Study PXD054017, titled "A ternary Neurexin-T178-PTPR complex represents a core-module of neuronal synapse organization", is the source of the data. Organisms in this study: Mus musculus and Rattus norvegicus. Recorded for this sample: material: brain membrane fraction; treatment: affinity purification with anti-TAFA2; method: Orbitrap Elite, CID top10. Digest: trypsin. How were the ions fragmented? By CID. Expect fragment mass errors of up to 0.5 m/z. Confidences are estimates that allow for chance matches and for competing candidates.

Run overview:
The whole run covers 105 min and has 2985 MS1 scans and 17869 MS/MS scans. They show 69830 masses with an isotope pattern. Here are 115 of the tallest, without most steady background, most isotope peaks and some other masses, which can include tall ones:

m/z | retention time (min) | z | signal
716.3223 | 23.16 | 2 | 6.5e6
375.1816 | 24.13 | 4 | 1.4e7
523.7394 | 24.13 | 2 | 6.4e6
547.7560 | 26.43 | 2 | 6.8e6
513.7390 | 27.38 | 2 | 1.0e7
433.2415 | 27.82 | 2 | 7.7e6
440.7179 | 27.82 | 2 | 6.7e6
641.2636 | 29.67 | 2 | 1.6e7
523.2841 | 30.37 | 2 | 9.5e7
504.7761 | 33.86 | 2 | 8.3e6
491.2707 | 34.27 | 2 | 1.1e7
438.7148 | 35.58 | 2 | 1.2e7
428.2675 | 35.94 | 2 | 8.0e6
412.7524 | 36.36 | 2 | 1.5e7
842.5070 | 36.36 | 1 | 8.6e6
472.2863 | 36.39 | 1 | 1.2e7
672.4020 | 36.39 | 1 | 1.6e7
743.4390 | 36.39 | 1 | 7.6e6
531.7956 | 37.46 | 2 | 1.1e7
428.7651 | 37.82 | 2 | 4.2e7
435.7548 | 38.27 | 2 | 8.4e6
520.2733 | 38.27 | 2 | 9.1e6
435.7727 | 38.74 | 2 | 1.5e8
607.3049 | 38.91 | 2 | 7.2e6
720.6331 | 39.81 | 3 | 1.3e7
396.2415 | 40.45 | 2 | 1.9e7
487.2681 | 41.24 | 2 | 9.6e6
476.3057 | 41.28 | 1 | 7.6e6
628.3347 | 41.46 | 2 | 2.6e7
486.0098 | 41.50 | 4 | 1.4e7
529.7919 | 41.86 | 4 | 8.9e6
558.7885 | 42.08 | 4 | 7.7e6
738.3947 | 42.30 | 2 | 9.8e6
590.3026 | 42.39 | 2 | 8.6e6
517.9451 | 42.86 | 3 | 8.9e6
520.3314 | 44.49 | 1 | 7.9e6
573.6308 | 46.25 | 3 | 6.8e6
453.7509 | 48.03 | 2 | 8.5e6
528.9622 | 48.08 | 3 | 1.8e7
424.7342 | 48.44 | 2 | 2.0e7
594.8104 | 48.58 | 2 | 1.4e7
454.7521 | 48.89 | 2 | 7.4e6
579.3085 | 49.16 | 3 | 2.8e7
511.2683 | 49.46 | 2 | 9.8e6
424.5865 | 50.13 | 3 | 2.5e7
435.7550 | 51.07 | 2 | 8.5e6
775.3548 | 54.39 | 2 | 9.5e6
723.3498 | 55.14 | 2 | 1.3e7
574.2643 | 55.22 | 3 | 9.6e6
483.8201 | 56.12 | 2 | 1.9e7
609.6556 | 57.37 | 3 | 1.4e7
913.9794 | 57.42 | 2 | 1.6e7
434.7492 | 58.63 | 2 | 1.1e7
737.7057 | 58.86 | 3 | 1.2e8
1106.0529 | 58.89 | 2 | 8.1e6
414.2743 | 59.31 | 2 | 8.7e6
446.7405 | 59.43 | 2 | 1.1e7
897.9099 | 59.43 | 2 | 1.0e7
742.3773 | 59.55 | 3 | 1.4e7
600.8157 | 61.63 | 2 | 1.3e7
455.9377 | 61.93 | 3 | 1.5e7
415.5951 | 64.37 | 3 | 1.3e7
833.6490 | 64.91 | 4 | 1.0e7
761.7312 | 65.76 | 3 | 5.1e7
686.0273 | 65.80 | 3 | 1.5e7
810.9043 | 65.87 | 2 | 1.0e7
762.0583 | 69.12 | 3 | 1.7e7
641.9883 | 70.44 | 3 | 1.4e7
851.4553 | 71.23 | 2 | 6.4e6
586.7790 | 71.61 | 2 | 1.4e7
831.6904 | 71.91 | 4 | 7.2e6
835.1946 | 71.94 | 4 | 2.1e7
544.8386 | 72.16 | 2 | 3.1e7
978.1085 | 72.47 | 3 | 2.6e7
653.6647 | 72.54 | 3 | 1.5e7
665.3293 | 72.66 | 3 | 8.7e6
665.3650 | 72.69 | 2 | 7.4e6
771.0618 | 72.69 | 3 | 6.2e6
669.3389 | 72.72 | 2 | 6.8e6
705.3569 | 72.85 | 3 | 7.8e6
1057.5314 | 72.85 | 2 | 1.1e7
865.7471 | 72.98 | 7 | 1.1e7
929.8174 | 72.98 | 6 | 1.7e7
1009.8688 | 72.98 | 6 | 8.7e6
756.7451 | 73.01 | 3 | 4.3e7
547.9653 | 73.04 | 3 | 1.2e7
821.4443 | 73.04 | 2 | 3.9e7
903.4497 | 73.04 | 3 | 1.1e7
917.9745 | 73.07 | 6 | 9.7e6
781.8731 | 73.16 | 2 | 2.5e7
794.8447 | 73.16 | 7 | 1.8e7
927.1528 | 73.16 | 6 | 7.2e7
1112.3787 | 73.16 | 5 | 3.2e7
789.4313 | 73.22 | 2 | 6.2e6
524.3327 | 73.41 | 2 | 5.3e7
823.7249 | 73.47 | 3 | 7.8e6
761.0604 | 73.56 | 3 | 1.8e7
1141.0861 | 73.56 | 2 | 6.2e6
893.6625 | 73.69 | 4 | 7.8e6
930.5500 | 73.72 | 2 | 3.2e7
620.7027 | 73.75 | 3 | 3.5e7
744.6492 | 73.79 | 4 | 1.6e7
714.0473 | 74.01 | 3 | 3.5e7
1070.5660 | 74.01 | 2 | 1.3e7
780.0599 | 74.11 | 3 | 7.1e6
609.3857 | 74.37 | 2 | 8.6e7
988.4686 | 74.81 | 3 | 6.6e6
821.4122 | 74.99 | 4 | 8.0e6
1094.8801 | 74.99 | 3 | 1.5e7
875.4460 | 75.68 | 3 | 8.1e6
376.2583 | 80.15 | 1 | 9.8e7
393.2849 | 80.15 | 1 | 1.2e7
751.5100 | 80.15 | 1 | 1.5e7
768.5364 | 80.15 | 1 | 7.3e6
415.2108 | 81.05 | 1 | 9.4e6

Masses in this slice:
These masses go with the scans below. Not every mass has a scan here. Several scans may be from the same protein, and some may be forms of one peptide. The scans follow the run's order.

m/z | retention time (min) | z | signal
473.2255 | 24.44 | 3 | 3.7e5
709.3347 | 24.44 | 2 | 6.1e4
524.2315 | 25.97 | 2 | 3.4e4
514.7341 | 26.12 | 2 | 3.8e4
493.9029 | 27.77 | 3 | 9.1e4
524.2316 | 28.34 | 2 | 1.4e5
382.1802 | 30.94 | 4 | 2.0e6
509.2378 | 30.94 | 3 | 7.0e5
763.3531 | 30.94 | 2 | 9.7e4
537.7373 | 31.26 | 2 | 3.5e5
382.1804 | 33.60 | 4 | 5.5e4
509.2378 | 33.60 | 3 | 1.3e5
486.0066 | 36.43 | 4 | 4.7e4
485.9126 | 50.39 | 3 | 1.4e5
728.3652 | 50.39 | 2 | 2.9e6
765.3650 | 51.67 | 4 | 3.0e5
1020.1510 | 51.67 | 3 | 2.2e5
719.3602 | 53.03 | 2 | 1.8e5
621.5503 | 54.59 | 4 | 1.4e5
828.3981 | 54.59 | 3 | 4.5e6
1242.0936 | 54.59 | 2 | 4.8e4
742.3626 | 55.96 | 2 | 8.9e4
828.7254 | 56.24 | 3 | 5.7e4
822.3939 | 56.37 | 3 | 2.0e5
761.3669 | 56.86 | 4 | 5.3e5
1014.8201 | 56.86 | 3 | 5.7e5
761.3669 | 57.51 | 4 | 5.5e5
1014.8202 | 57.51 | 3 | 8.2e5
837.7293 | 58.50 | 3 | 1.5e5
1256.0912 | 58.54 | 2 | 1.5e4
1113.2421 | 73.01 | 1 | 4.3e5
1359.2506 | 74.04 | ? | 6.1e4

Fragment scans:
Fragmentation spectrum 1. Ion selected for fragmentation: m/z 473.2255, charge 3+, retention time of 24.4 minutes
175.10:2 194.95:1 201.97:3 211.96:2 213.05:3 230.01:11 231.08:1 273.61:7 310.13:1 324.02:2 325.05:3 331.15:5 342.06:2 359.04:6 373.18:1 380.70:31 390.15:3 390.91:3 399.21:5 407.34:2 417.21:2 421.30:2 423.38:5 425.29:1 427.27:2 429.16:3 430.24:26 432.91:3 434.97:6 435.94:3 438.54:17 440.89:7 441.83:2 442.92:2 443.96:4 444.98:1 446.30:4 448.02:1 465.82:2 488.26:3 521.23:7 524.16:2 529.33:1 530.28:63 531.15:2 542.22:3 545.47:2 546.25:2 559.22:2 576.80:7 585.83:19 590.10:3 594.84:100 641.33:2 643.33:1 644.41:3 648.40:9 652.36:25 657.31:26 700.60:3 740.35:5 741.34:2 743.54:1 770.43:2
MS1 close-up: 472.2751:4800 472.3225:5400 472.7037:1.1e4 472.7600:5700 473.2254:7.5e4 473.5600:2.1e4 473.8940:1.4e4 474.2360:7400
Labelled peaks: 594.84 [y11(2+)], 530.28 [y10(2+)], 380.70 [y7(2+)], 430.24 [y8(2+)], 652.36 [y12(2+)], 585.83 [y11-H2O(2+)], 230.01 [b2], 359.04 [b3], 213.05 [b2-NH3], 488.26 [b4], 542.22 [b5-NH3], 390.15 [y4], 546.25 [y5]
Sequences that fit:
1. NDEEAVVDRGGTR, 99%
Protein: Sodium-driven chloride bicarbonate exchanger (Slc4a10, Q5DTL9)

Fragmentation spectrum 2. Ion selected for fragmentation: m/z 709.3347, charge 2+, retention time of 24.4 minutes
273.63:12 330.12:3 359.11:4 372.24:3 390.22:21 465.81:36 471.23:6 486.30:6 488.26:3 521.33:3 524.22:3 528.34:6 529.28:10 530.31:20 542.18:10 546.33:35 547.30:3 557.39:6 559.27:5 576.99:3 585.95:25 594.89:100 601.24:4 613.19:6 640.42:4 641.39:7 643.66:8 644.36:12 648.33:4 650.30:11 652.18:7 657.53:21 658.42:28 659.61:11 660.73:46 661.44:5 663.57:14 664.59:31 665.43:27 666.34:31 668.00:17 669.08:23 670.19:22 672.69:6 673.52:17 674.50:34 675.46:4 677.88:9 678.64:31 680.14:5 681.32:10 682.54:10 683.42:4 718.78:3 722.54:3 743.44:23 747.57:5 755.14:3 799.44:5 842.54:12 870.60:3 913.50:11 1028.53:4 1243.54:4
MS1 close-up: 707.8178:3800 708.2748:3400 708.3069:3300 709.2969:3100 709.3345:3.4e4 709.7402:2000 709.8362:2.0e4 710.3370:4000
Same neutral mass as scan 1, in a different charge state and at about the same time. Recurring here: that scan's b3, b4, y4, y5, y10(2+) and y11(2+).
Labelled peaks: 594.89 [y11(2+)], 465.81 [y9(2+)], 546.33 [y5], 658.42 [b6], 585.95 [y11-H2O(2+)], 743.44 [y7-NH3], 390.22 [y4], 530.31 [y10(2+)], 842.54 [y8-NH3], 644.36 [y6-NH3], 913.50 [y9-NH3], 659.61 [b6+i], 529.28 [y5-NH3], 542.18 [b5-NH3], 641.39 [b6-NH3], 471.23 [b4-NH3], 528.34 [y5-H2O], 661.44 [y6], 559.27 [b5], 1243.54 [b12], 1028.53 [b9], 359.11 [b3], 640.42 [b6-H2O], 488.26 [b4], 547.30 [y5+i]
Sequences that fit:
1. NDEEAVVDRGGTR, 99%
Protein: Sodium-driven chloride bicarbonate exchanger (Slc4a10, Q5DTL9)

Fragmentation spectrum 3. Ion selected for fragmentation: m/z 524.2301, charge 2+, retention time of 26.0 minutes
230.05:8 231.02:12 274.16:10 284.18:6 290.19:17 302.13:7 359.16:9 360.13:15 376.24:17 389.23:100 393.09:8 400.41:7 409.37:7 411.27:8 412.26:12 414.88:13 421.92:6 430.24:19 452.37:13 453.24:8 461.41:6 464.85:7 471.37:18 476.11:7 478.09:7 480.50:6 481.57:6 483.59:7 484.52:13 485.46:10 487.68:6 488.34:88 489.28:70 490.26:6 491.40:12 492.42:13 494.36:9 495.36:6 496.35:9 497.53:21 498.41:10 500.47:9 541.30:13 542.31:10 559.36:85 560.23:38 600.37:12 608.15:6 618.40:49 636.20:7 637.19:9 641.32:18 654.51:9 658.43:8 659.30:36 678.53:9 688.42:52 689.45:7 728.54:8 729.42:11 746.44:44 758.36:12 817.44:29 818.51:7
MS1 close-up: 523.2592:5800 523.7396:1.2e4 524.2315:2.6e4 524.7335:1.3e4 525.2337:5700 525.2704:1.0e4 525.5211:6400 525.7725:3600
Labelled peaks: 389.23 [y3], 488.34 [y4], 559.36 [y5], 688.42 [y6], 659.30 [b6], 817.44 [y7], 641.32 [b6-H2O], 290.19 [y2], 360.13 [b3], 231.02 [b2], 758.36 [b7], 818.51 [y7+i], 689.45 [y6+i], 409.37 [y7(2+)]
Sequences that fit:
1. N[+0.9840]DEEAVVDR, 99%
Protein: Sodium-driven chloride bicarbonate exchanger (Slc4a10, Q5DTL9)

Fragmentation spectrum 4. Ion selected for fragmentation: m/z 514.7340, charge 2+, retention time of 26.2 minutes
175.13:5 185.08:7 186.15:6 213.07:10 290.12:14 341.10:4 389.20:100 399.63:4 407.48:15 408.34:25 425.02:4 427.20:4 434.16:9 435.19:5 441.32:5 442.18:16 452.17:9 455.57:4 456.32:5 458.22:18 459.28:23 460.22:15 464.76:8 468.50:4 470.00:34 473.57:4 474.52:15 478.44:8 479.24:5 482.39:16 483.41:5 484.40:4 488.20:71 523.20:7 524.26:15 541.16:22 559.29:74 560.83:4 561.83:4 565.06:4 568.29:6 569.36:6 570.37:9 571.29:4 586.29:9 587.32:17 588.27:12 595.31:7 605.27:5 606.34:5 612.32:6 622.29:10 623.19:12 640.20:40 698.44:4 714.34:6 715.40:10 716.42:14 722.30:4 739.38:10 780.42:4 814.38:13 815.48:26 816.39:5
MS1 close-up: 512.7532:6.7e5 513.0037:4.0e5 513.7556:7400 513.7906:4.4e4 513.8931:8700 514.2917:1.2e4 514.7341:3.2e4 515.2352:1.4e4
Labelled peaks: 389.20 [y3], 559.29 [y5], 488.20 [y4], 640.20 [b6], 470.00 [b4], 541.16 [b5], 442.18 [a4], 290.12 [y2], 623.19 [b6-NH3], 622.29 [b6-H2O], 739.38 [b7], 213.07 [b2-NH3], 452.17 [b4-H2O], 523.20 [b5-H2O], 175.13 [y1], 341.10 [b3], 722.30 [b7-NH3]
Sequences that fit:
1. NDE[-18.0106]EAVVDR, 45%
2. NDEE[-18.0106]AVVDR, 25%
3. ND[-18.0106]EEAVVDR, 15%
Positional isomers that this scan does not fully resolve.
Protein: Sodium-driven chloride bicarbonate exchanger (Slc4a10, Q5DTL9)

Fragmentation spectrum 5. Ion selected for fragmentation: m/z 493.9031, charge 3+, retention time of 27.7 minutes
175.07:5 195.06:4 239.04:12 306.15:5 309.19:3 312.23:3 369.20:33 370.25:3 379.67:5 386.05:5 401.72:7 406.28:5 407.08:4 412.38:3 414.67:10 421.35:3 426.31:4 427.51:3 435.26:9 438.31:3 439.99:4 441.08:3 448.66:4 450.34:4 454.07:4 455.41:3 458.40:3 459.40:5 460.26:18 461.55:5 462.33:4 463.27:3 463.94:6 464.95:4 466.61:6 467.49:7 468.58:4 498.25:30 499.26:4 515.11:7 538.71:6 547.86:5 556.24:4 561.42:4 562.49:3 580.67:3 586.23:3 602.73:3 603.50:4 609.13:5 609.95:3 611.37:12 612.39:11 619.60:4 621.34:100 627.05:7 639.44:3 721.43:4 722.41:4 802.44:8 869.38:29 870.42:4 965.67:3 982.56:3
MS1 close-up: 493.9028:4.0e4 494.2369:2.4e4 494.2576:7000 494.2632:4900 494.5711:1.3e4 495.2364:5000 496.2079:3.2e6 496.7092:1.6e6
Labelled peaks: 621.34 [y10(2+)], 369.20 [y3], 498.25 [y4], 869.38 [b7], 460.26 [y11(3+)], 611.37 [y5], 239.04 [b2], 414.67 [y10(3+)], 435.26 [b7(2+)], 515.11 [b4], 175.07 [y1], 499.26 [y4+i], 556.24 [b9(2+)], 870.42 [b7+i], 982.56 [b8], 312.23 [y2], 370.25 [y3+i]
Sequences that fit:
1. THFEKE[-18.0106]DLEGHR, 45%
2. THFEKED[-18.0106]LEGHR, 40%
Positional isomers that this scan does not fully resolve.
Protein: Sodium-driven chloride bicarbonate exchanger (Slc4a10, Q5DTL9)

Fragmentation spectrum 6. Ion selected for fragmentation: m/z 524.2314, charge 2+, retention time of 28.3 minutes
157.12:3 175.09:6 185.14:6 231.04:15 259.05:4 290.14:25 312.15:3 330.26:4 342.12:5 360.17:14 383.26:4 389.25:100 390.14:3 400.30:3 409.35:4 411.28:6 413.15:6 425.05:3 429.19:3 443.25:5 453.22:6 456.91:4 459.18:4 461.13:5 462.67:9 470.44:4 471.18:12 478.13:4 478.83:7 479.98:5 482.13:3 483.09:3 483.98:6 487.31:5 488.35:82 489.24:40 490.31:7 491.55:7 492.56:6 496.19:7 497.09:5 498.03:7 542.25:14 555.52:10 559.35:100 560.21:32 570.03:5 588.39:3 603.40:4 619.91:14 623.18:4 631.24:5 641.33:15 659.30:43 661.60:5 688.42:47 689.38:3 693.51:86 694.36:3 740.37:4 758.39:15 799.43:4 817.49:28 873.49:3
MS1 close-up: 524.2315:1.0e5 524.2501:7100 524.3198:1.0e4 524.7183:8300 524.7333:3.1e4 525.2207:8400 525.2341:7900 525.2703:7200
The same precursor as scan 3, but 2 min later. Shared peaks include scan 3's b6, b7, y2, y3, y4, y5, y6 and y7.
Labelled peaks: 559.35 [y5], 389.25 [y3], 488.35 [y4], 688.42 [y6], 659.30 [b6], 817.49 [y7], 290.14 [y2], 641.33 [b6-H2O], 231.04 [b2], 758.39 [b7], 360.17 [b3], 542.25 [b5-H2O], 471.18 [b4-H2O], 175.09 [y1], 342.12 [b3-H2O], 799.43 [y7-H2O], 740.37 [b7-H2O], 390.14 [y3+i], 689.38 [y6+i], 873.49 [b8], 157.12 [y1-H2O]
Sequences that fit:
1. N[+0.9840]DEEAVVDR, 99%
Protein: Sodium-driven chloride bicarbonate exchanger (Slc4a10, Q5DTL9)

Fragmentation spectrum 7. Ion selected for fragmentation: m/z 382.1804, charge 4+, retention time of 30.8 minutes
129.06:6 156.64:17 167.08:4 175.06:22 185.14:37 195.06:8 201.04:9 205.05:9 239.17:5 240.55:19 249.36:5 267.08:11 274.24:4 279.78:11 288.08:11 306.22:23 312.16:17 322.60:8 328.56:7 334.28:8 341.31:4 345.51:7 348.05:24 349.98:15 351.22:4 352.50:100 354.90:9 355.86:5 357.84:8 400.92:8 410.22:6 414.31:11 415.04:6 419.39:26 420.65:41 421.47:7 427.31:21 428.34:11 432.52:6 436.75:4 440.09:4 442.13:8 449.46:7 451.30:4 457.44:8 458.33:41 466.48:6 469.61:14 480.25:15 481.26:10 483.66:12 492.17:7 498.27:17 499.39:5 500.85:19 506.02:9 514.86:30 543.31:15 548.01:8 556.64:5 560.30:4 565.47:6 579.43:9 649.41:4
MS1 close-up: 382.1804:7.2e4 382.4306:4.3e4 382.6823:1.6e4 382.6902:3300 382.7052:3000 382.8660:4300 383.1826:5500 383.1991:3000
Labelled peaks: 420.65 [y10(3+)], 458.33 [b7(2+)], 185.14 [y3(2+)], 514.86 [b8(2+)], 306.22 [y5(2+) or b7(3+)], 175.06 [y1], 498.27 [y4], 156.64 [y2(2+)], 312.16 [y2], 543.31 [b4], 480.25 [y4-H2O], 267.08 [b2], 414.31 [b3], 579.43 [b9(2+)], 239.17 [a2], 499.39 [y4+i]
Sequences that fit:
1. [+27.9949]-THFEKEDLEGHR, 85%
Protein: Sodium-driven chloride bicarbonate exchanger (Slc4a10, Q5DTL9)

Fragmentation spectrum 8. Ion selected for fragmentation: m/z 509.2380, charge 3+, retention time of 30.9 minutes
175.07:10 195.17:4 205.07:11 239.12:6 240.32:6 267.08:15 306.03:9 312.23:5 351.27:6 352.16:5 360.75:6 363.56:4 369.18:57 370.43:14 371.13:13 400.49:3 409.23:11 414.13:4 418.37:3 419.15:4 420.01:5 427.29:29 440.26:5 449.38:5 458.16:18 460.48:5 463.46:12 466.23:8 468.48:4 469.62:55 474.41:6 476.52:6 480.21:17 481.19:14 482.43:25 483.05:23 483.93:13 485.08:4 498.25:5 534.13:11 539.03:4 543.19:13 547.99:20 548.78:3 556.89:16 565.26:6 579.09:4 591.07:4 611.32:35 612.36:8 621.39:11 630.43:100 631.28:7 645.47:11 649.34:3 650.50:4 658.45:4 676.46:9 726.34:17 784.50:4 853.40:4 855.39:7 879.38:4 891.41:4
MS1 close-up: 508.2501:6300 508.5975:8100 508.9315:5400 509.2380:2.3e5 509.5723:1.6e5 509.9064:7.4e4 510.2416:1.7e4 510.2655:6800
Same neutral mass as scan 7, at another charge and at about the same time. Recurring here: scan 7's b2, b3, b4, b7(2+), y1, y2 and y4.
Labelled peaks: 630.43 [y10(2+)], 369.18 [y3], 611.32 [y5], 547.99 [y9-H2O(2+)], 458.16 [b7(2+)], 726.34 [y6], 480.21 [y4-H2O], 556.89 [y9(2+)], 267.08 [b2], 543.19 [b4], 621.39 [y10-H2O(2+)], 175.07 [y1], 306.03 [b7(3+) or y5(2+)], 676.46 [b11(2+)], 612.36 [y5+i], 855.39 [y7], 239.12 [a2], 312.23 [y2], 498.25 [y4], 363.56 [y6(2+)], 414.13 [b3]
Sequences that fit:
1. [+27.9949]-THFEKEDLEGHR, 75%
2. T[+27.9949]HFEKEDLEGHR, 10%
Positional isomers that this scan does not fully resolve.
Protein: Sodium-driven chloride bicarbonate exchanger (Slc4a10, Q5DTL9)

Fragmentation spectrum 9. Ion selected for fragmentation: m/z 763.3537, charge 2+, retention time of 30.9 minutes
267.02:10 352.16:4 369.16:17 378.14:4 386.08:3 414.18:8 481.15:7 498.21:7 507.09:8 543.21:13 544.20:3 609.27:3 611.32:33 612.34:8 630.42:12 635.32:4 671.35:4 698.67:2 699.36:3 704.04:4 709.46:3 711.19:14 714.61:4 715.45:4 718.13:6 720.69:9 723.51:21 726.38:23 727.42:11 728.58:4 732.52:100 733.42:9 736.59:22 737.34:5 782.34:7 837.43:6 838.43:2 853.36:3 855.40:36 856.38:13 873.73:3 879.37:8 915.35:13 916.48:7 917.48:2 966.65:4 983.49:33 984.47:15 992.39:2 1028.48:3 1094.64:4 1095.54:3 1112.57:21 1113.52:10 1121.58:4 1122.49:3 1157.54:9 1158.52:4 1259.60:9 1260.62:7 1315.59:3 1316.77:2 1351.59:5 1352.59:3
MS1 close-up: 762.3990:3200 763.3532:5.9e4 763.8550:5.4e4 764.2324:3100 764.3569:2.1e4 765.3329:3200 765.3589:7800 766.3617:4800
The same neutral mass as scan 7, in a different charge state and at about the same time. The peaks in common include that scan's b2, b3, b4 and y4.
Labelled peaks: 855.40 [y7], 983.49 [y8], 611.32 [y5], 726.38 [y6], 1112.57 [y9], 369.16 [y3], 984.47 [y8+i], 543.21 [b4], 915.35 [b7], 856.38 [y7+i], 630.42 [y10(2+)], 727.42 [y6+i], 1113.52 [y9+i], 267.02 [b2], 1157.54 [b9], 1259.60 [y10], 612.34 [y5+i], 414.18 [b3], 916.48 [b7+i], 1260.62 [y10+i], 481.15 [y4-NH3], 498.21 [y4], 782.34 [b6-H2O], 837.43 [y7-H2O], 1351.59 [b11], 352.16 [y3-NH3], 1158.52 [b9+i], 671.35 [b5], 544.20 [b4+i], 1352.59 [b11+i], 1028.48 [b8], 386.08 [a3]
Sequences that fit:
1. [+27.9949]-THFEKEDLEGHR, 90%
Protein: Sodium-driven chloride bicarbonate exchanger (Slc4a10, Q5DTL9)

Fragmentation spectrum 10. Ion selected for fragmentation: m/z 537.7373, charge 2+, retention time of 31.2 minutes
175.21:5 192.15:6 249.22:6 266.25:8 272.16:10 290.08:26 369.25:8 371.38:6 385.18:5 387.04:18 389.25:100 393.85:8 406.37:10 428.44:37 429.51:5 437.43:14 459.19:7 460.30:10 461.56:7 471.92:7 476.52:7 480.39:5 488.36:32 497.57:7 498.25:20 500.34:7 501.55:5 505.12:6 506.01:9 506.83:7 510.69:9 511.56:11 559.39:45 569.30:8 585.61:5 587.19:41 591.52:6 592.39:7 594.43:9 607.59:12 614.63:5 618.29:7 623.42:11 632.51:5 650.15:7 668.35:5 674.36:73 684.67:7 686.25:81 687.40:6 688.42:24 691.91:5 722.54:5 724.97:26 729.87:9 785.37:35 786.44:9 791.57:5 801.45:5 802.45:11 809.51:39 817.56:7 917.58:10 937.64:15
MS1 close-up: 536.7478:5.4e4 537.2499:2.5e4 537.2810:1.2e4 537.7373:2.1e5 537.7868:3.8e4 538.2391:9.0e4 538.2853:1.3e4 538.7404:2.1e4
Relative to scan 6, the neutral mass is about 27.01 Da heavier. Shared peaks include scan 6's y1, y2, y3, y4, y5, y6 and y7. Moved by the same mass: scan 6's b3 to 387.04, b6 to 686.25, b7 to 785.37.
Labelled peaks: 389.25 [y3], 686.25 [b6], 559.39 [y5], 587.19 [b5], 785.37 [b7], 488.36 [y4], 290.08 [y2], 688.42 [y6], 498.25 [b4-H2O], 387.04 [b3], 272.16 [y2-H2O], 786.44 [b7+i], 569.30 [b5-H2O], 369.25 [b3-H2O], 817.56 [y7], 687.40 [b6+i], 175.21 [y1], 668.35 [b6-H2O]
Sequences that fit:
1. [+27.9949]-NDEEAVVDR, 85%
Protein: Sodium-driven chloride bicarbonate exchanger (Slc4a10, Q5DTL9)

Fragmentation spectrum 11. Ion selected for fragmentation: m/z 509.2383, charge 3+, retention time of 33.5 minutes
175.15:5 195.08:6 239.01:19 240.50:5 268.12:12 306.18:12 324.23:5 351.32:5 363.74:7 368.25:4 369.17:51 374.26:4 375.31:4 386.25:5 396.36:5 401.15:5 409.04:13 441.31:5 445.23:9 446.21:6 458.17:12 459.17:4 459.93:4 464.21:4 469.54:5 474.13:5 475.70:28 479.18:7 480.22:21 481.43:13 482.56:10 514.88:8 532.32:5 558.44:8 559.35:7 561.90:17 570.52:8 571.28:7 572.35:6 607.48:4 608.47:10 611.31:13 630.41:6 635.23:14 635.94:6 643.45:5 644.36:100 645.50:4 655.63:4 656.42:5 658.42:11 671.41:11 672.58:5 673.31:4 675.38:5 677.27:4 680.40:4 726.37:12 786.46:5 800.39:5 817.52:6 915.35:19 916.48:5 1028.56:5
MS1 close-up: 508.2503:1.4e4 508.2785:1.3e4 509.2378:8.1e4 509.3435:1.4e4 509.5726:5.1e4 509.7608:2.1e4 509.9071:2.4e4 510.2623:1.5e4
Same neutral mass as scan 9, in a different charge state, but 3 min later. A modification may sit on another residue here, which would move the fragments between the two sites. Recurring here: that scan's b5, b7, b8, y3, y5 and y6.
Labelled peaks: 644.36 [y10(2+)], 369.17 [y3], 475.70 [y11(3+)], 480.22 [y4-H2O], 239.01 [b2], 915.35 [b7], 561.90 [y9-H2O(2+)], 635.23 [y10-H2O(2+)], 611.31 [y5], 458.17 [b7(2+)], 306.18 [y5(2+) or b7(3+)], 726.37 [y6], 671.41 [b5], 570.52 [b9-H2O(2+) or y9(2+)], 514.88 [b8(2+)], 363.74 [y6(2+)], 1028.56 [b8], 386.25 [b3], 175.15 [y1], 800.39 [b6], 672.58 [b5+i], 916.48 [b7+i], 368.25 [b3-H2O]
Sequences that fit:
1. THFEK[+27.9949]EDLEGHR, 85%
Protein: Sodium-driven chloride bicarbonate exchanger (Slc4a10, Q5DTL9)

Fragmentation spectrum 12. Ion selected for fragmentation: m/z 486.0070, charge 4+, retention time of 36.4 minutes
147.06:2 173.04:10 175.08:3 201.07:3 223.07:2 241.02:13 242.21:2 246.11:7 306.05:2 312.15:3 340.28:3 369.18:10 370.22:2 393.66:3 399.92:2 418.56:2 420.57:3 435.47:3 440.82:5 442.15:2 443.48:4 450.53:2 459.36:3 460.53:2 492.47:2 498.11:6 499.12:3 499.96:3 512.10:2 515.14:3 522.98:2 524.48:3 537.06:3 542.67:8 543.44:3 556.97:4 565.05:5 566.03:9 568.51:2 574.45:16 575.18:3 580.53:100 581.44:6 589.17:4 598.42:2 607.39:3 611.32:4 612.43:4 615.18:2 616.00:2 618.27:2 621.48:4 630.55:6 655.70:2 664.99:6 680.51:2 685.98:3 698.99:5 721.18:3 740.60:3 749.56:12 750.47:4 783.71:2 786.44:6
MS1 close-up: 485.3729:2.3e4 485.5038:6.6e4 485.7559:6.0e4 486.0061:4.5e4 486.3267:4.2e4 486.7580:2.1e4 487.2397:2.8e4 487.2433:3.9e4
Labelled peaks: 580.53 [y14(3+)], 574.45 [y14-H2O(3+)], 749.56 [y12(2+)], 173.04 [a2], 369.18 [y3], 542.67 [b9(2+) or y13(3+)], 498.11 [y4], 611.32 [y5], 201.07 [b2], 312.15 [y2], 175.08 [y1], 442.15 [b4], 370.22 [y3+i]
Sequences that fit:
1. SILKTHFEKEDLEGHR selected as M+2, 99%
Protein: Sodium-driven chloride bicarbonate exchanger (Slc4a10, Q5DTL9)

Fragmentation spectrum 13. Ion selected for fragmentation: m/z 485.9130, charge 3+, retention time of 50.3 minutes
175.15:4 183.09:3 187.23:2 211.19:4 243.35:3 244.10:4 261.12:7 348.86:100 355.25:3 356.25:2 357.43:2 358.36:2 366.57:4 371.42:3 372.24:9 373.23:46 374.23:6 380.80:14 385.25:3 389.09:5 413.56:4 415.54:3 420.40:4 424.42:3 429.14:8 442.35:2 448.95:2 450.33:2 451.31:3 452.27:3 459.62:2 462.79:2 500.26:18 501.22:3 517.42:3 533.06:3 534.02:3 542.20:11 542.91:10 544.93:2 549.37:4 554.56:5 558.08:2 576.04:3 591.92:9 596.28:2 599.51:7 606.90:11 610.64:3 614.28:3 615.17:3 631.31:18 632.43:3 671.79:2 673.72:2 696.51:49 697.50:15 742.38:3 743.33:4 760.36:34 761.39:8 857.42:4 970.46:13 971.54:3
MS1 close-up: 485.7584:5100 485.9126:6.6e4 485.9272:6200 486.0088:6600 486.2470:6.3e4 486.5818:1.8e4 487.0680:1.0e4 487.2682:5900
Labelled peaks: 348.86 [y6(2+)], 696.51 [y6], 373.23 [y3], 760.36 [b7], 500.26 [b5], 631.31 [b6], 697.50 [y6+i], 380.80 [b7(2+)], 970.46 [b9], 606.90 [y11(2+)], 542.20 [b10(2+)], 542.91 [y9(2+)], 372.24 [b4], 429.14 [b8(2+)], 761.39 [b7+i], 599.51 [y5], 374.23 [y3+i], 244.10 [b2], 857.42 [b8], 175.15 [y1], 501.22 [b5+i], 971.54 [b9+i], 742.38 [b7-H2O]
Sequences that fit:
1. DQGAQMEPLLPTR, 99%
Protein: Sodium-driven chloride bicarbonate exchanger (Slc4a10, Q5DTL9)

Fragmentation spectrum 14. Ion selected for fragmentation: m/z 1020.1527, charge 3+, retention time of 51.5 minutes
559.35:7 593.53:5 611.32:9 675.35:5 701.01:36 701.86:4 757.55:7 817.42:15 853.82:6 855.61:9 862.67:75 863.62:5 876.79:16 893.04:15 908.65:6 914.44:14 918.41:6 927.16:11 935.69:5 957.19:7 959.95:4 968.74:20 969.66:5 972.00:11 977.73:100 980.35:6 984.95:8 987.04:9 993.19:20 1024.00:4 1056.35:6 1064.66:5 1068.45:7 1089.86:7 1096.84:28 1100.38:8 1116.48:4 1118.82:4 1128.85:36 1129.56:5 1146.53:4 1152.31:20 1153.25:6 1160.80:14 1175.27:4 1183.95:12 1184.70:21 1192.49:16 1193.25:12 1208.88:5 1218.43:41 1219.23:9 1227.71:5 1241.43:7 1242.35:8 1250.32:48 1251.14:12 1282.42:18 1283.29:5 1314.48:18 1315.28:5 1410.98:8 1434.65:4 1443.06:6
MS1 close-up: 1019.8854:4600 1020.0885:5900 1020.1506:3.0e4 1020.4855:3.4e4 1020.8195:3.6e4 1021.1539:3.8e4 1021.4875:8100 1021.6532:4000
Labelled peaks: 862.67 [y15(2+)], 1250.32 [y22(2+)], 1128.85 [y20(2+)], 701.01 [y12(2+)], 1314.48 [y23(2+)], 876.79 [y23(3+)], 1192.49 [y21(2+)], 817.42 [y7], 927.16 [y16(2+)], 559.35 [y5], 757.55 [y13(2+)], 675.35 [b5]
Sequences that fit:
1. [+42.0106]-M[+15.9949]EIKDQGAQM[+15.9949]EPLLPTRNDEEAVVDR, 90%
Protein: Sodium-driven chloride bicarbonate exchanger (Slc4a10, Q5DTL9)

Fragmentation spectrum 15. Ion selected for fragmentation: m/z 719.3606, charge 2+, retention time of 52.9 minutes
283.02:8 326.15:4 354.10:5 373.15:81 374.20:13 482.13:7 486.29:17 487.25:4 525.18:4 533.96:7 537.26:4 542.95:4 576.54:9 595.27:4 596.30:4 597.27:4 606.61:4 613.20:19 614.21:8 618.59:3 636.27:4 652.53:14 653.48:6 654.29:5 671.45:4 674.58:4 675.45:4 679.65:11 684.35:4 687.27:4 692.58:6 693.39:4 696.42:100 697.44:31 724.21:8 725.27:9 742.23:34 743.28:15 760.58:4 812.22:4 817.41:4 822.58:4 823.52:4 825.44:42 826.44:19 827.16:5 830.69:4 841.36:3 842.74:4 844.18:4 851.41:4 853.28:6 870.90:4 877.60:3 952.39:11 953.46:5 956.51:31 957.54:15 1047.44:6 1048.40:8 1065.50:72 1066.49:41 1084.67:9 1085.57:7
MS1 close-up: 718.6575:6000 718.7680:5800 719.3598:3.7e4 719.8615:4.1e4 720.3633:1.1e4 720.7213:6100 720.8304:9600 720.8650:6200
Compared with scan 13, the neutral mass is about 18.01 Da lighter. The peaks in common include scan 13's y3 and y6. Shifted by that mass: scan 13's b4 to 354.10, b5 to 482.13, b6 to 613.20, b7 to 742.23, b9 to 952.39.
Labelled peaks: 696.42 [y6], 373.15 [y3], 1065.50 [b10], 825.44 [y7], 1066.49 [b10+i], 742.23 [b7], 697.44 [y6+i], 956.51 [y8], 613.20 [b6], 826.44 [y7+i], 486.29 [y4], 743.28 [b7+i], 957.54 [y8+i], 374.20 [y3+i], 952.39 [b9], 725.27 [b7-NH3], 1084.67 [y9], 1048.40 [b10-NH3], 614.21 [b6+i], 283.02 [b3], 724.21 [b7-H2O], 482.13 [b5], 1085.57 [y9+i], 1047.44 [b10-H2O], 354.10 [b4], 953.46 [b9+i], 487.25 [y4+i], 326.15 [a4], 595.27 [b6-H2O]
Sequences that fit:
1. D[-18.0106]QGAQMEPLLPTR, 85%
Protein: Sodium-driven chloride bicarbonate exchanger (Slc4a10, Q5DTL9)

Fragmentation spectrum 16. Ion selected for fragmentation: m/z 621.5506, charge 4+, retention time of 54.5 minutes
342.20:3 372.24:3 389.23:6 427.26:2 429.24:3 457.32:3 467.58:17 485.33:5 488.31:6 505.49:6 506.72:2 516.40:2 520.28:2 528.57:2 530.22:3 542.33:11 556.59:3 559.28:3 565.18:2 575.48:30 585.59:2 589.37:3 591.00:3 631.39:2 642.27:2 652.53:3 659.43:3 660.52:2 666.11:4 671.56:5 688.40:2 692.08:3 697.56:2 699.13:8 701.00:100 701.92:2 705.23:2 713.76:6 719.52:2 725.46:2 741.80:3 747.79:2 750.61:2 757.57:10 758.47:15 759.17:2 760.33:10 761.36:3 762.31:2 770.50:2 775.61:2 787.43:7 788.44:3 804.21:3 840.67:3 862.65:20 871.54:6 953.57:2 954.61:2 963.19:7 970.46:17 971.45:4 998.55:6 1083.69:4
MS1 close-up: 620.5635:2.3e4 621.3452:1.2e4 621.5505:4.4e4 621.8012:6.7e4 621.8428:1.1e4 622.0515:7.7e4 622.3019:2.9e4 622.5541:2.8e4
Against scan 13, the neutral mass is about 1027.46 Da heavier. The peaks in common include that scan's b7 and b9. Shifted by that mass, divided by the ion's charge: that scan's y6(2+) to 862.65 (y15(2+) here).
Labelled peaks: 701.00 [y12(2+)], 575.48 [y15(3+)], 862.65 [y15(2+)], 467.58 [y12(3+)], 970.46 [b9], 542.33 [y5-NH3 or b10(2+)], 757.57 [y13(2+)], 760.33 [b7], 488.31 [y4], 389.23 [y3], 971.45 [b9+i], 559.28 [y5], 761.36 [b7+i], 688.40 [y6]
Sequences that fit:
1. DQGAQMEPLLPTRNDEEAVVDR, 99%
Protein: Sodium-driven chloride bicarbonate exchanger (Slc4a10, Q5DTL9)

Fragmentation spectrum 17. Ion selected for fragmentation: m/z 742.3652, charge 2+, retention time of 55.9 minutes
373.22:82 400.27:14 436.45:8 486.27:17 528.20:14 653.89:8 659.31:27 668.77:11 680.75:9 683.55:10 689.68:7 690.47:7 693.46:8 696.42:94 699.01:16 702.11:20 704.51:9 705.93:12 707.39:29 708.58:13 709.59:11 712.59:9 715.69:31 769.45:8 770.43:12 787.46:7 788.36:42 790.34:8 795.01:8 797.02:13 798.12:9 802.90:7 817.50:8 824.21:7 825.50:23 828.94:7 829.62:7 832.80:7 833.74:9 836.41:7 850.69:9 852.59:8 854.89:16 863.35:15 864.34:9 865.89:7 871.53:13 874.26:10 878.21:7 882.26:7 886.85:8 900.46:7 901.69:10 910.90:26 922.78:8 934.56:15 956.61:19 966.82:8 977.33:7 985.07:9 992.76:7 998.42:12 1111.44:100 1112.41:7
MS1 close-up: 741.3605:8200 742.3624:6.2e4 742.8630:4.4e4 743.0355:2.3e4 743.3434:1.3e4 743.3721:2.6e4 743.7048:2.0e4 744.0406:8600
Against scan 13, this peptide measures about 28.00 Da heavier. Recurring here: scan 13's y3 and y6. Shifted by that mass: scan 13's b4 to 400.27, b5 to 528.20, b6 to 659.31, b7 to 788.36, b9 to 998.42.
Labelled peaks: 1111.44 [b10], 696.42 [y6], 373.22 [y3], 788.36 [b7], 659.31 [b6], 825.50 [y7], 956.61 [y8], 486.27 [y4], 528.20 [b5], 400.27 [b4], 998.42 [b9], 1112.41 [b10+i]
Sequences that fit:
1. [+27.9949]-DQGAQMEPLLPTR, 90%
Protein: Sodium-driven chloride bicarbonate exchanger (Slc4a10, Q5DTL9)

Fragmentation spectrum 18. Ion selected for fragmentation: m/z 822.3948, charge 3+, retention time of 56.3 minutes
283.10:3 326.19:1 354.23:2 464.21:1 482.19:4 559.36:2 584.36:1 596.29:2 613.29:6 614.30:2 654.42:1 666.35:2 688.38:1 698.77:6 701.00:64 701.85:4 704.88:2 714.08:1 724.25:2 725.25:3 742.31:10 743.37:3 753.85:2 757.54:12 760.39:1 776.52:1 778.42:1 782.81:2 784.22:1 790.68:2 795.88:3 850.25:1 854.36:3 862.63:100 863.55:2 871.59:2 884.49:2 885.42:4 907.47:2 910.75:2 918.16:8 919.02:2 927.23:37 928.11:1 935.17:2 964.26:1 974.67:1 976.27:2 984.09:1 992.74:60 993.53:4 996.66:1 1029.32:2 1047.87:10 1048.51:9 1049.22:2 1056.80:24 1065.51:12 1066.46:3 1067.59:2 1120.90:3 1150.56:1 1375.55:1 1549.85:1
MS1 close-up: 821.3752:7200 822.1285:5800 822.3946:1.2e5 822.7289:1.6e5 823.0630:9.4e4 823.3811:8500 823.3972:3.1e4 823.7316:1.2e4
Labelled peaks: 862.63 [y15(2+)], 701.00 [y12(2+)], 992.74 [y17(2+)], 927.23 [y16(2+)], 1056.80 [y18(2+)], 757.54 [y13(2+)], 1065.51 [b10], 742.31 [b7], 1047.87 [y18-H2O(2+) or y18-NH3(2+)], 1048.51 [b10-NH3], 918.16 [y16-H2O(2+)], 613.29 [b6], 482.19 [b5], 725.25 [b7-NH3], 743.37 [b7+i], 1066.46 [b10+i], 1120.90 [y20(2+)], 283.10 [b3], 724.25 [b7-H2O], 354.23 [b4], 596.29 [b6-NH3], 614.30 [b6+i]
Sequences that fit:
1. D[-18.0106]QGAQMEPLLPTRNDEEAVVDR, 40%
Protein: Sodium-driven chloride bicarbonate exchanger (Slc4a10, Q5DTL9), if the peptide is right

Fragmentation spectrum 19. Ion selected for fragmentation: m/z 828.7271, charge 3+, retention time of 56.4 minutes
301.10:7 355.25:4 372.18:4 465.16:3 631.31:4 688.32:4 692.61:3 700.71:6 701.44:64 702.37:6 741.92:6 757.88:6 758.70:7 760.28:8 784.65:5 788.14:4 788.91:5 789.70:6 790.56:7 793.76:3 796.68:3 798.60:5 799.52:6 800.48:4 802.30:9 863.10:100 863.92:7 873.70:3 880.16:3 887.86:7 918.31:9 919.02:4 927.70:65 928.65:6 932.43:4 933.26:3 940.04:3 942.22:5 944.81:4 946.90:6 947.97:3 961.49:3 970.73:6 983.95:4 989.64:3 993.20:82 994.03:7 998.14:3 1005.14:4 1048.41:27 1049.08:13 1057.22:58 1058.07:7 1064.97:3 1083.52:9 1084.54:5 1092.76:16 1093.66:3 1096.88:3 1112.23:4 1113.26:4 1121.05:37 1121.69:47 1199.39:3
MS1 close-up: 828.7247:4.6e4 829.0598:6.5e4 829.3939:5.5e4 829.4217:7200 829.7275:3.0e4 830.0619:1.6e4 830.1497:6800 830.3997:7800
Relative to scan 16, the neutral mass is about 0.99 Da heavier. Shared peaks include scan 16's b7, y6, y12(2+), y13(2+) and y15(2+).
Labelled peaks: 863.10 [y15(2+)], 993.20 [y17(2+)], 927.70 [y16(2+)], 701.44 [y12(2+)], 1057.22 [y18(2+)], 1121.05 [y20(2+)], 1092.76 [y19(2+)], 918.31 [y16-H2O(2+)], 1083.52 [b10], 760.28 [b7], 301.10 [b3], 757.88 [y13(2+)], 1084.54 [b10+i], 631.31 [b6], 932.43 [y8], 688.32 [y6]
Sequences that fit:
1. DQGAQMEPLLPTRN[+0.9840]DEEAVVDR, 90%
Protein: Sodium-driven chloride bicarbonate exchanger (Slc4a10, Q5DTL9)

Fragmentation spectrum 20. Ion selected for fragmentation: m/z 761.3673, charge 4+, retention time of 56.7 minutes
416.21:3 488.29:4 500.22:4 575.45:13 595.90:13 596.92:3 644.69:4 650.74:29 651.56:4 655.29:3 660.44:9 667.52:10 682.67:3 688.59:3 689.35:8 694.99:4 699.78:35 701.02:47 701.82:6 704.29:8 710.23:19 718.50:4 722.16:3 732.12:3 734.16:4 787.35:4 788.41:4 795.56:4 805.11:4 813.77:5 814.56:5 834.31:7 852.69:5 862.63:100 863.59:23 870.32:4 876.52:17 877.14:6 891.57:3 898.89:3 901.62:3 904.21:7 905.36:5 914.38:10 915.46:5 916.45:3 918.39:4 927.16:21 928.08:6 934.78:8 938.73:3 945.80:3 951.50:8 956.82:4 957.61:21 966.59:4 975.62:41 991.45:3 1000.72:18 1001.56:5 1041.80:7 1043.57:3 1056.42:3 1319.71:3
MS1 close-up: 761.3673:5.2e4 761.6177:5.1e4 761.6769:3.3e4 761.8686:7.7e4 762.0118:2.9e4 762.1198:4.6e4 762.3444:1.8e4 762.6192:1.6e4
Against scan 14, this peptide measures about 16.00 Da lighter. The peaks in common include that scan's y12(2+), y15(2+), y16(2+) and y23(3+).
Labelled peaks: 862.63 [y15(2+)], 701.02 [y12(2+)], 699.78 [b12-H2O(2+)], 927.16 [y16(2+)], 957.61 [y25(3+)], 710.23 [y18(3+)], 1000.72 [y17(2+)], 876.52 [y23(3+)], 595.90 [b10(2+)], 575.45 [y15(3+)], 914.38 [y8-H2O or y24(3+)], 667.52 [y17(3+)], 660.44 [b11(2+)], 787.35 [b6], 488.29 [y4], 1319.71 [b11], 1043.57 [b9], 416.21 [b3]
Sequences that fit:
1. [+42.0106]-MEIKDQGAQM[+15.9949]EPLLPTRNDEEAVVDR, 98%
Protein: Sodium-driven chloride bicarbonate exchanger (Slc4a10, Q5DTL9)

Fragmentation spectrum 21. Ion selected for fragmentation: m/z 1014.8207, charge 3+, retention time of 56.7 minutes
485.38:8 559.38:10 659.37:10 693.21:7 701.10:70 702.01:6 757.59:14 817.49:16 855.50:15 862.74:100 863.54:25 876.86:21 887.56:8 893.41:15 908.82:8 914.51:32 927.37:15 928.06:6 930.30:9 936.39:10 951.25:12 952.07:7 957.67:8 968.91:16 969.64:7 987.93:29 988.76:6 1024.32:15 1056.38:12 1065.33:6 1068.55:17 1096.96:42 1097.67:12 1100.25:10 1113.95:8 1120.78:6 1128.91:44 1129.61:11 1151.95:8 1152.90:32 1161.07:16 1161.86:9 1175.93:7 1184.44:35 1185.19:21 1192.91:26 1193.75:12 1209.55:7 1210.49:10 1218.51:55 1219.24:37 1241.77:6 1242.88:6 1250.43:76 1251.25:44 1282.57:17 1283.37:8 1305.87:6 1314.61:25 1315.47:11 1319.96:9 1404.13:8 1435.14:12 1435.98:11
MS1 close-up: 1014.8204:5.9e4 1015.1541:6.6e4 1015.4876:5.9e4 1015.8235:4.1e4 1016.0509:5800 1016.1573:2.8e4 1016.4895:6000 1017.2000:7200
Same neutral mass as scan 20, at another charge and at about the same time. The peaks in common include scan 20's y12(2+), y15(2+) and y16(2+).
Labelled peaks: 862.74 [y15(2+)], 1250.43 [y22(2+)], 701.10 [y12(2+)], 1128.91 [y20(2+)], 914.51 [y24(3+) or y8-H2O], 1192.91 [y21(2+)], 1314.61 [y23(2+)], 817.49 [y7], 927.37 [y16(2+)], 757.59 [y13(2+)], 1435.14 [y25(2+) or b25(2+)], 1100.25 [y19(2+)], 559.38 [y5], 659.37 [b5], 1242.88 [b21(2+)]
Sequences that fit:
1. [+42.0106]-MEIKDQGAQM[+15.9949]EPLLPTRNDEEAVVDR, 95%
Protein: Sodium-driven chloride bicarbonate exchanger (Slc4a10, Q5DTL9)

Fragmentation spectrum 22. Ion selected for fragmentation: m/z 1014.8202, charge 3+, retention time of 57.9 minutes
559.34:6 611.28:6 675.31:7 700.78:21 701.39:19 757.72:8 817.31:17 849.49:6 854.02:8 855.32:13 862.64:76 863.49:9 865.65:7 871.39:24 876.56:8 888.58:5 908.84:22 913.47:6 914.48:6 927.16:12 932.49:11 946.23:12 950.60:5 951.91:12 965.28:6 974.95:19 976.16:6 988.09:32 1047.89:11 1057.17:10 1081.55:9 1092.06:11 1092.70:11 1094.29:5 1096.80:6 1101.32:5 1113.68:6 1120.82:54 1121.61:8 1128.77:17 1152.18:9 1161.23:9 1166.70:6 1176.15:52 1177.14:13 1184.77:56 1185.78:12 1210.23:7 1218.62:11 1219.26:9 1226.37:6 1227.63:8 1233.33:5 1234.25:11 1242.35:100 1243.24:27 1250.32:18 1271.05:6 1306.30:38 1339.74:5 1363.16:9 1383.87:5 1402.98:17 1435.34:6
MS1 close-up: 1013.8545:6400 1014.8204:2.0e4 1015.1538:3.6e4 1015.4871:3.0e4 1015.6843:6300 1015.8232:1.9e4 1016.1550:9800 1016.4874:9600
Same precursor as scan 21. A modification may sit on another residue here, which would move the fragments between the two sites. Shared peaks include that scan's y5, y7, y13(2+), y15(2+) and y16(2+).
Labelled peaks: 1242.35 [y22(2+)], 862.64 [y15(2+)], 1184.77 [y21(2+)], 1120.82 [y20(2+)], 1306.30 [y23(2+)], 871.39 [y23(3+)], 817.31 [y7], 927.16 [y16(2+)], 951.91 [y25(3+)], 932.49 [y8], 1092.06 [y19(2+)], 1363.16 [y24(2+)], 757.72 [y13(2+)], 675.31 [b5], 559.34 [y5], 1113.68 [b19(2+)], 913.47 [b8-H2O]
Sequences that fit:
1. [+42.0106]-M[+15.9949]EIKDQGAQMEPLLPTRNDEEAVVDR, 90%
Protein: Sodium-driven chloride bicarbonate exchanger (Slc4a10, Q5DTL9)

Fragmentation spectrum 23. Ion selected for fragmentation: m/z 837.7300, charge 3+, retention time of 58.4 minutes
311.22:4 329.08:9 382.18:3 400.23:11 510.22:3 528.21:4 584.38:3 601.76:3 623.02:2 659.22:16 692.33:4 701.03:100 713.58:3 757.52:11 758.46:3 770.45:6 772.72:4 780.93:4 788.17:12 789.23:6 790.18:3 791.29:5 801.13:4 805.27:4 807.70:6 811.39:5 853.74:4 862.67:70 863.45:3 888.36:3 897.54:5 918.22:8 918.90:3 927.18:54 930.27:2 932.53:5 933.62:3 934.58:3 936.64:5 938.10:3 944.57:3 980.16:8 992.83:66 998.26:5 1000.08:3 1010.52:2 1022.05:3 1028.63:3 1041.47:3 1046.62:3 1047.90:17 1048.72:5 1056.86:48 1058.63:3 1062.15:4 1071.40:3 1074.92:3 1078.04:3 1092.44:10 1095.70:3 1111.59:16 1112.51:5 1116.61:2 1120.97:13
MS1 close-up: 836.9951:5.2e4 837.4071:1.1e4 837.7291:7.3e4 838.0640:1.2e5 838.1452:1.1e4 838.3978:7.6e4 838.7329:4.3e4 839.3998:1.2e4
Compared with scan 16, this peptide measures about 27.99 Da heavier. Shared peaks include that scan's y12(2+), y13(2+) and y15(2+). Shifted by that mass: that scan's b7 to 788.17, b9 to 998.26.
Labelled peaks: 701.03 [y12(2+)], 862.67 [y15(2+)], 992.83 [y17(2+)], 927.18 [y16(2+)], 1056.86 [y18(2+)], 1047.90 [y18-H2O(2+) or y18-NH3(2+)], 659.22 [b6], 1111.59 [b10 or b20(2+)], 1120.97 [y20(2+)], 788.17 [b7], 757.52 [y13(2+)], 400.23 [b4], 1092.44 [y19(2+)], 329.08 [b3], 789.23 [b7+i], 932.53 [y8], 998.26 [b9], 528.21 [b5], 1062.15 [b19(2+)], 933.62 [y8+i]
Sequences that fit:
1. [+27.9949]-DQGAQMEPLLPTRNDEEAVVDR, 90%
Protein: Sodium-driven chloride bicarbonate exchanger (Slc4a10, Q5DTL9)

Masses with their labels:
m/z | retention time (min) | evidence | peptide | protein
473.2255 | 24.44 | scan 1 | NDEEAVVDRGGTR | Slc4a10
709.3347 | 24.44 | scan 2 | NDEEAVVDRGGTR | Slc4a10
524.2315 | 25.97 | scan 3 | N[+0.9840]DEEAVVDR | Slc4a10
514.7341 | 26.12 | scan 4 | NDE[-18.0106]EAVVDR (site uncertain) | Slc4a10
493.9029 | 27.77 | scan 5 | THFEKE[-18.0106]DLEGHR (site uncertain) | Slc4a10
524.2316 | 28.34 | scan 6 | N[+0.9840]DEEAVVDR | Slc4a10
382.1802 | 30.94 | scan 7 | [+27.9949]-THFEKEDLEGHR | Slc4a10
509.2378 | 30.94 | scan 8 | [+27.9949]-THFEKEDLEGHR (site uncertain) | Slc4a10
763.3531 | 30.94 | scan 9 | [+27.9949]-THFEKEDLEGHR | Slc4a10
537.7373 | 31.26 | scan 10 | [+27.9949]-NDEEAVVDR | Slc4a10
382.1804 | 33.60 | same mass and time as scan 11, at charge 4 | THFEK[+27.9949]EDLEGHR | Slc4a10
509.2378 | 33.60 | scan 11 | THFEK[+27.9949]EDLEGHR | Slc4a10
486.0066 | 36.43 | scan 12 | SILKTHFEKEDLEGHR selected as M+2 | Slc4a10
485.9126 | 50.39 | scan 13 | DQGAQMEPLLPTR | Slc4a10
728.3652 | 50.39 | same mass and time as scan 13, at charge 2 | DQGAQMEPLLPTR | Slc4a10
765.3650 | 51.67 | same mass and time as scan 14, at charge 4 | [+42.0106]-M[+15.9949]EIKDQGAQM[+15.9949]EPLLPTRNDEEAVVDR | Slc4a10
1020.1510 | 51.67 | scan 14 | [+42.0106]-M[+15.9949]EIKDQGAQM[+15.9949]EPLLPTRNDEEAVVDR | Slc4a10
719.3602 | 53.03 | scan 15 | D[-18.0106]QGAQMEPLLPTR | Slc4a10
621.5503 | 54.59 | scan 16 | DQGAQMEPLLPTRNDEEAVVDR | Slc4a10
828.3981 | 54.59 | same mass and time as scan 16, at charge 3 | DQGAQMEPLLPTRNDEEAVVDR | Slc4a10
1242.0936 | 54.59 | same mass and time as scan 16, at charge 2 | DQGAQMEPLLPTRNDEEAVVDR | Slc4a10
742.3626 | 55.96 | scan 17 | [+27.9949]-DQGAQMEPLLPTR | Slc4a10
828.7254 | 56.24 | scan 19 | DQGAQMEPLLPTRN[+0.9840]DEEAVVDR | Slc4a10
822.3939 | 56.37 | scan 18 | D[-18.0106]QGAQMEPLLPTRNDEEAVVDR (only a guess) | Slc4a10, if the peptide is right
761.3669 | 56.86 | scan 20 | [+42.0106]-MEIKDQGAQM[+15.9949]EPLLPTRNDEEAVVDR | Slc4a10
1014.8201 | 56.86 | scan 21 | [+42.0106]-MEIKDQGAQM[+15.9949]EPLLPTRNDEEAVVDR | Slc4a10
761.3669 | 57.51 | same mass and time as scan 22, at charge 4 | [+42.0106]-M[+15.9949]EIKDQGAQMEPLLPTRNDEEAVVDR | Slc4a10
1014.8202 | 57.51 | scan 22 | [+42.0106]-M[+15.9949]EIKDQGAQMEPLLPTRNDEEAVVDR | Slc4a10
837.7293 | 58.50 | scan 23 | [+27.9949]-DQGAQMEPLLPTRNDEEAVVDR | Slc4a10
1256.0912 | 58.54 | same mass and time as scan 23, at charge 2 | [+27.9949]-DQGAQMEPLLPTRNDEEAVVDR | Slc4a10
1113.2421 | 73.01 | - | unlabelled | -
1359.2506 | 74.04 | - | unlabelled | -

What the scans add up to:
- Scans 1, 2, 3, 4, 5, 6, 7, 8, 9, 10, 11, 12, 13, 14, 15, 16, 17, 19, 20, 21, 22 and 23: 7 peptides of Sodium-driven chloride bicarbonate exchanger (Slc4a10, Q5DTL9). These scans cover residues 1-46 of its 1118 residues. Scan 18 may belong here too.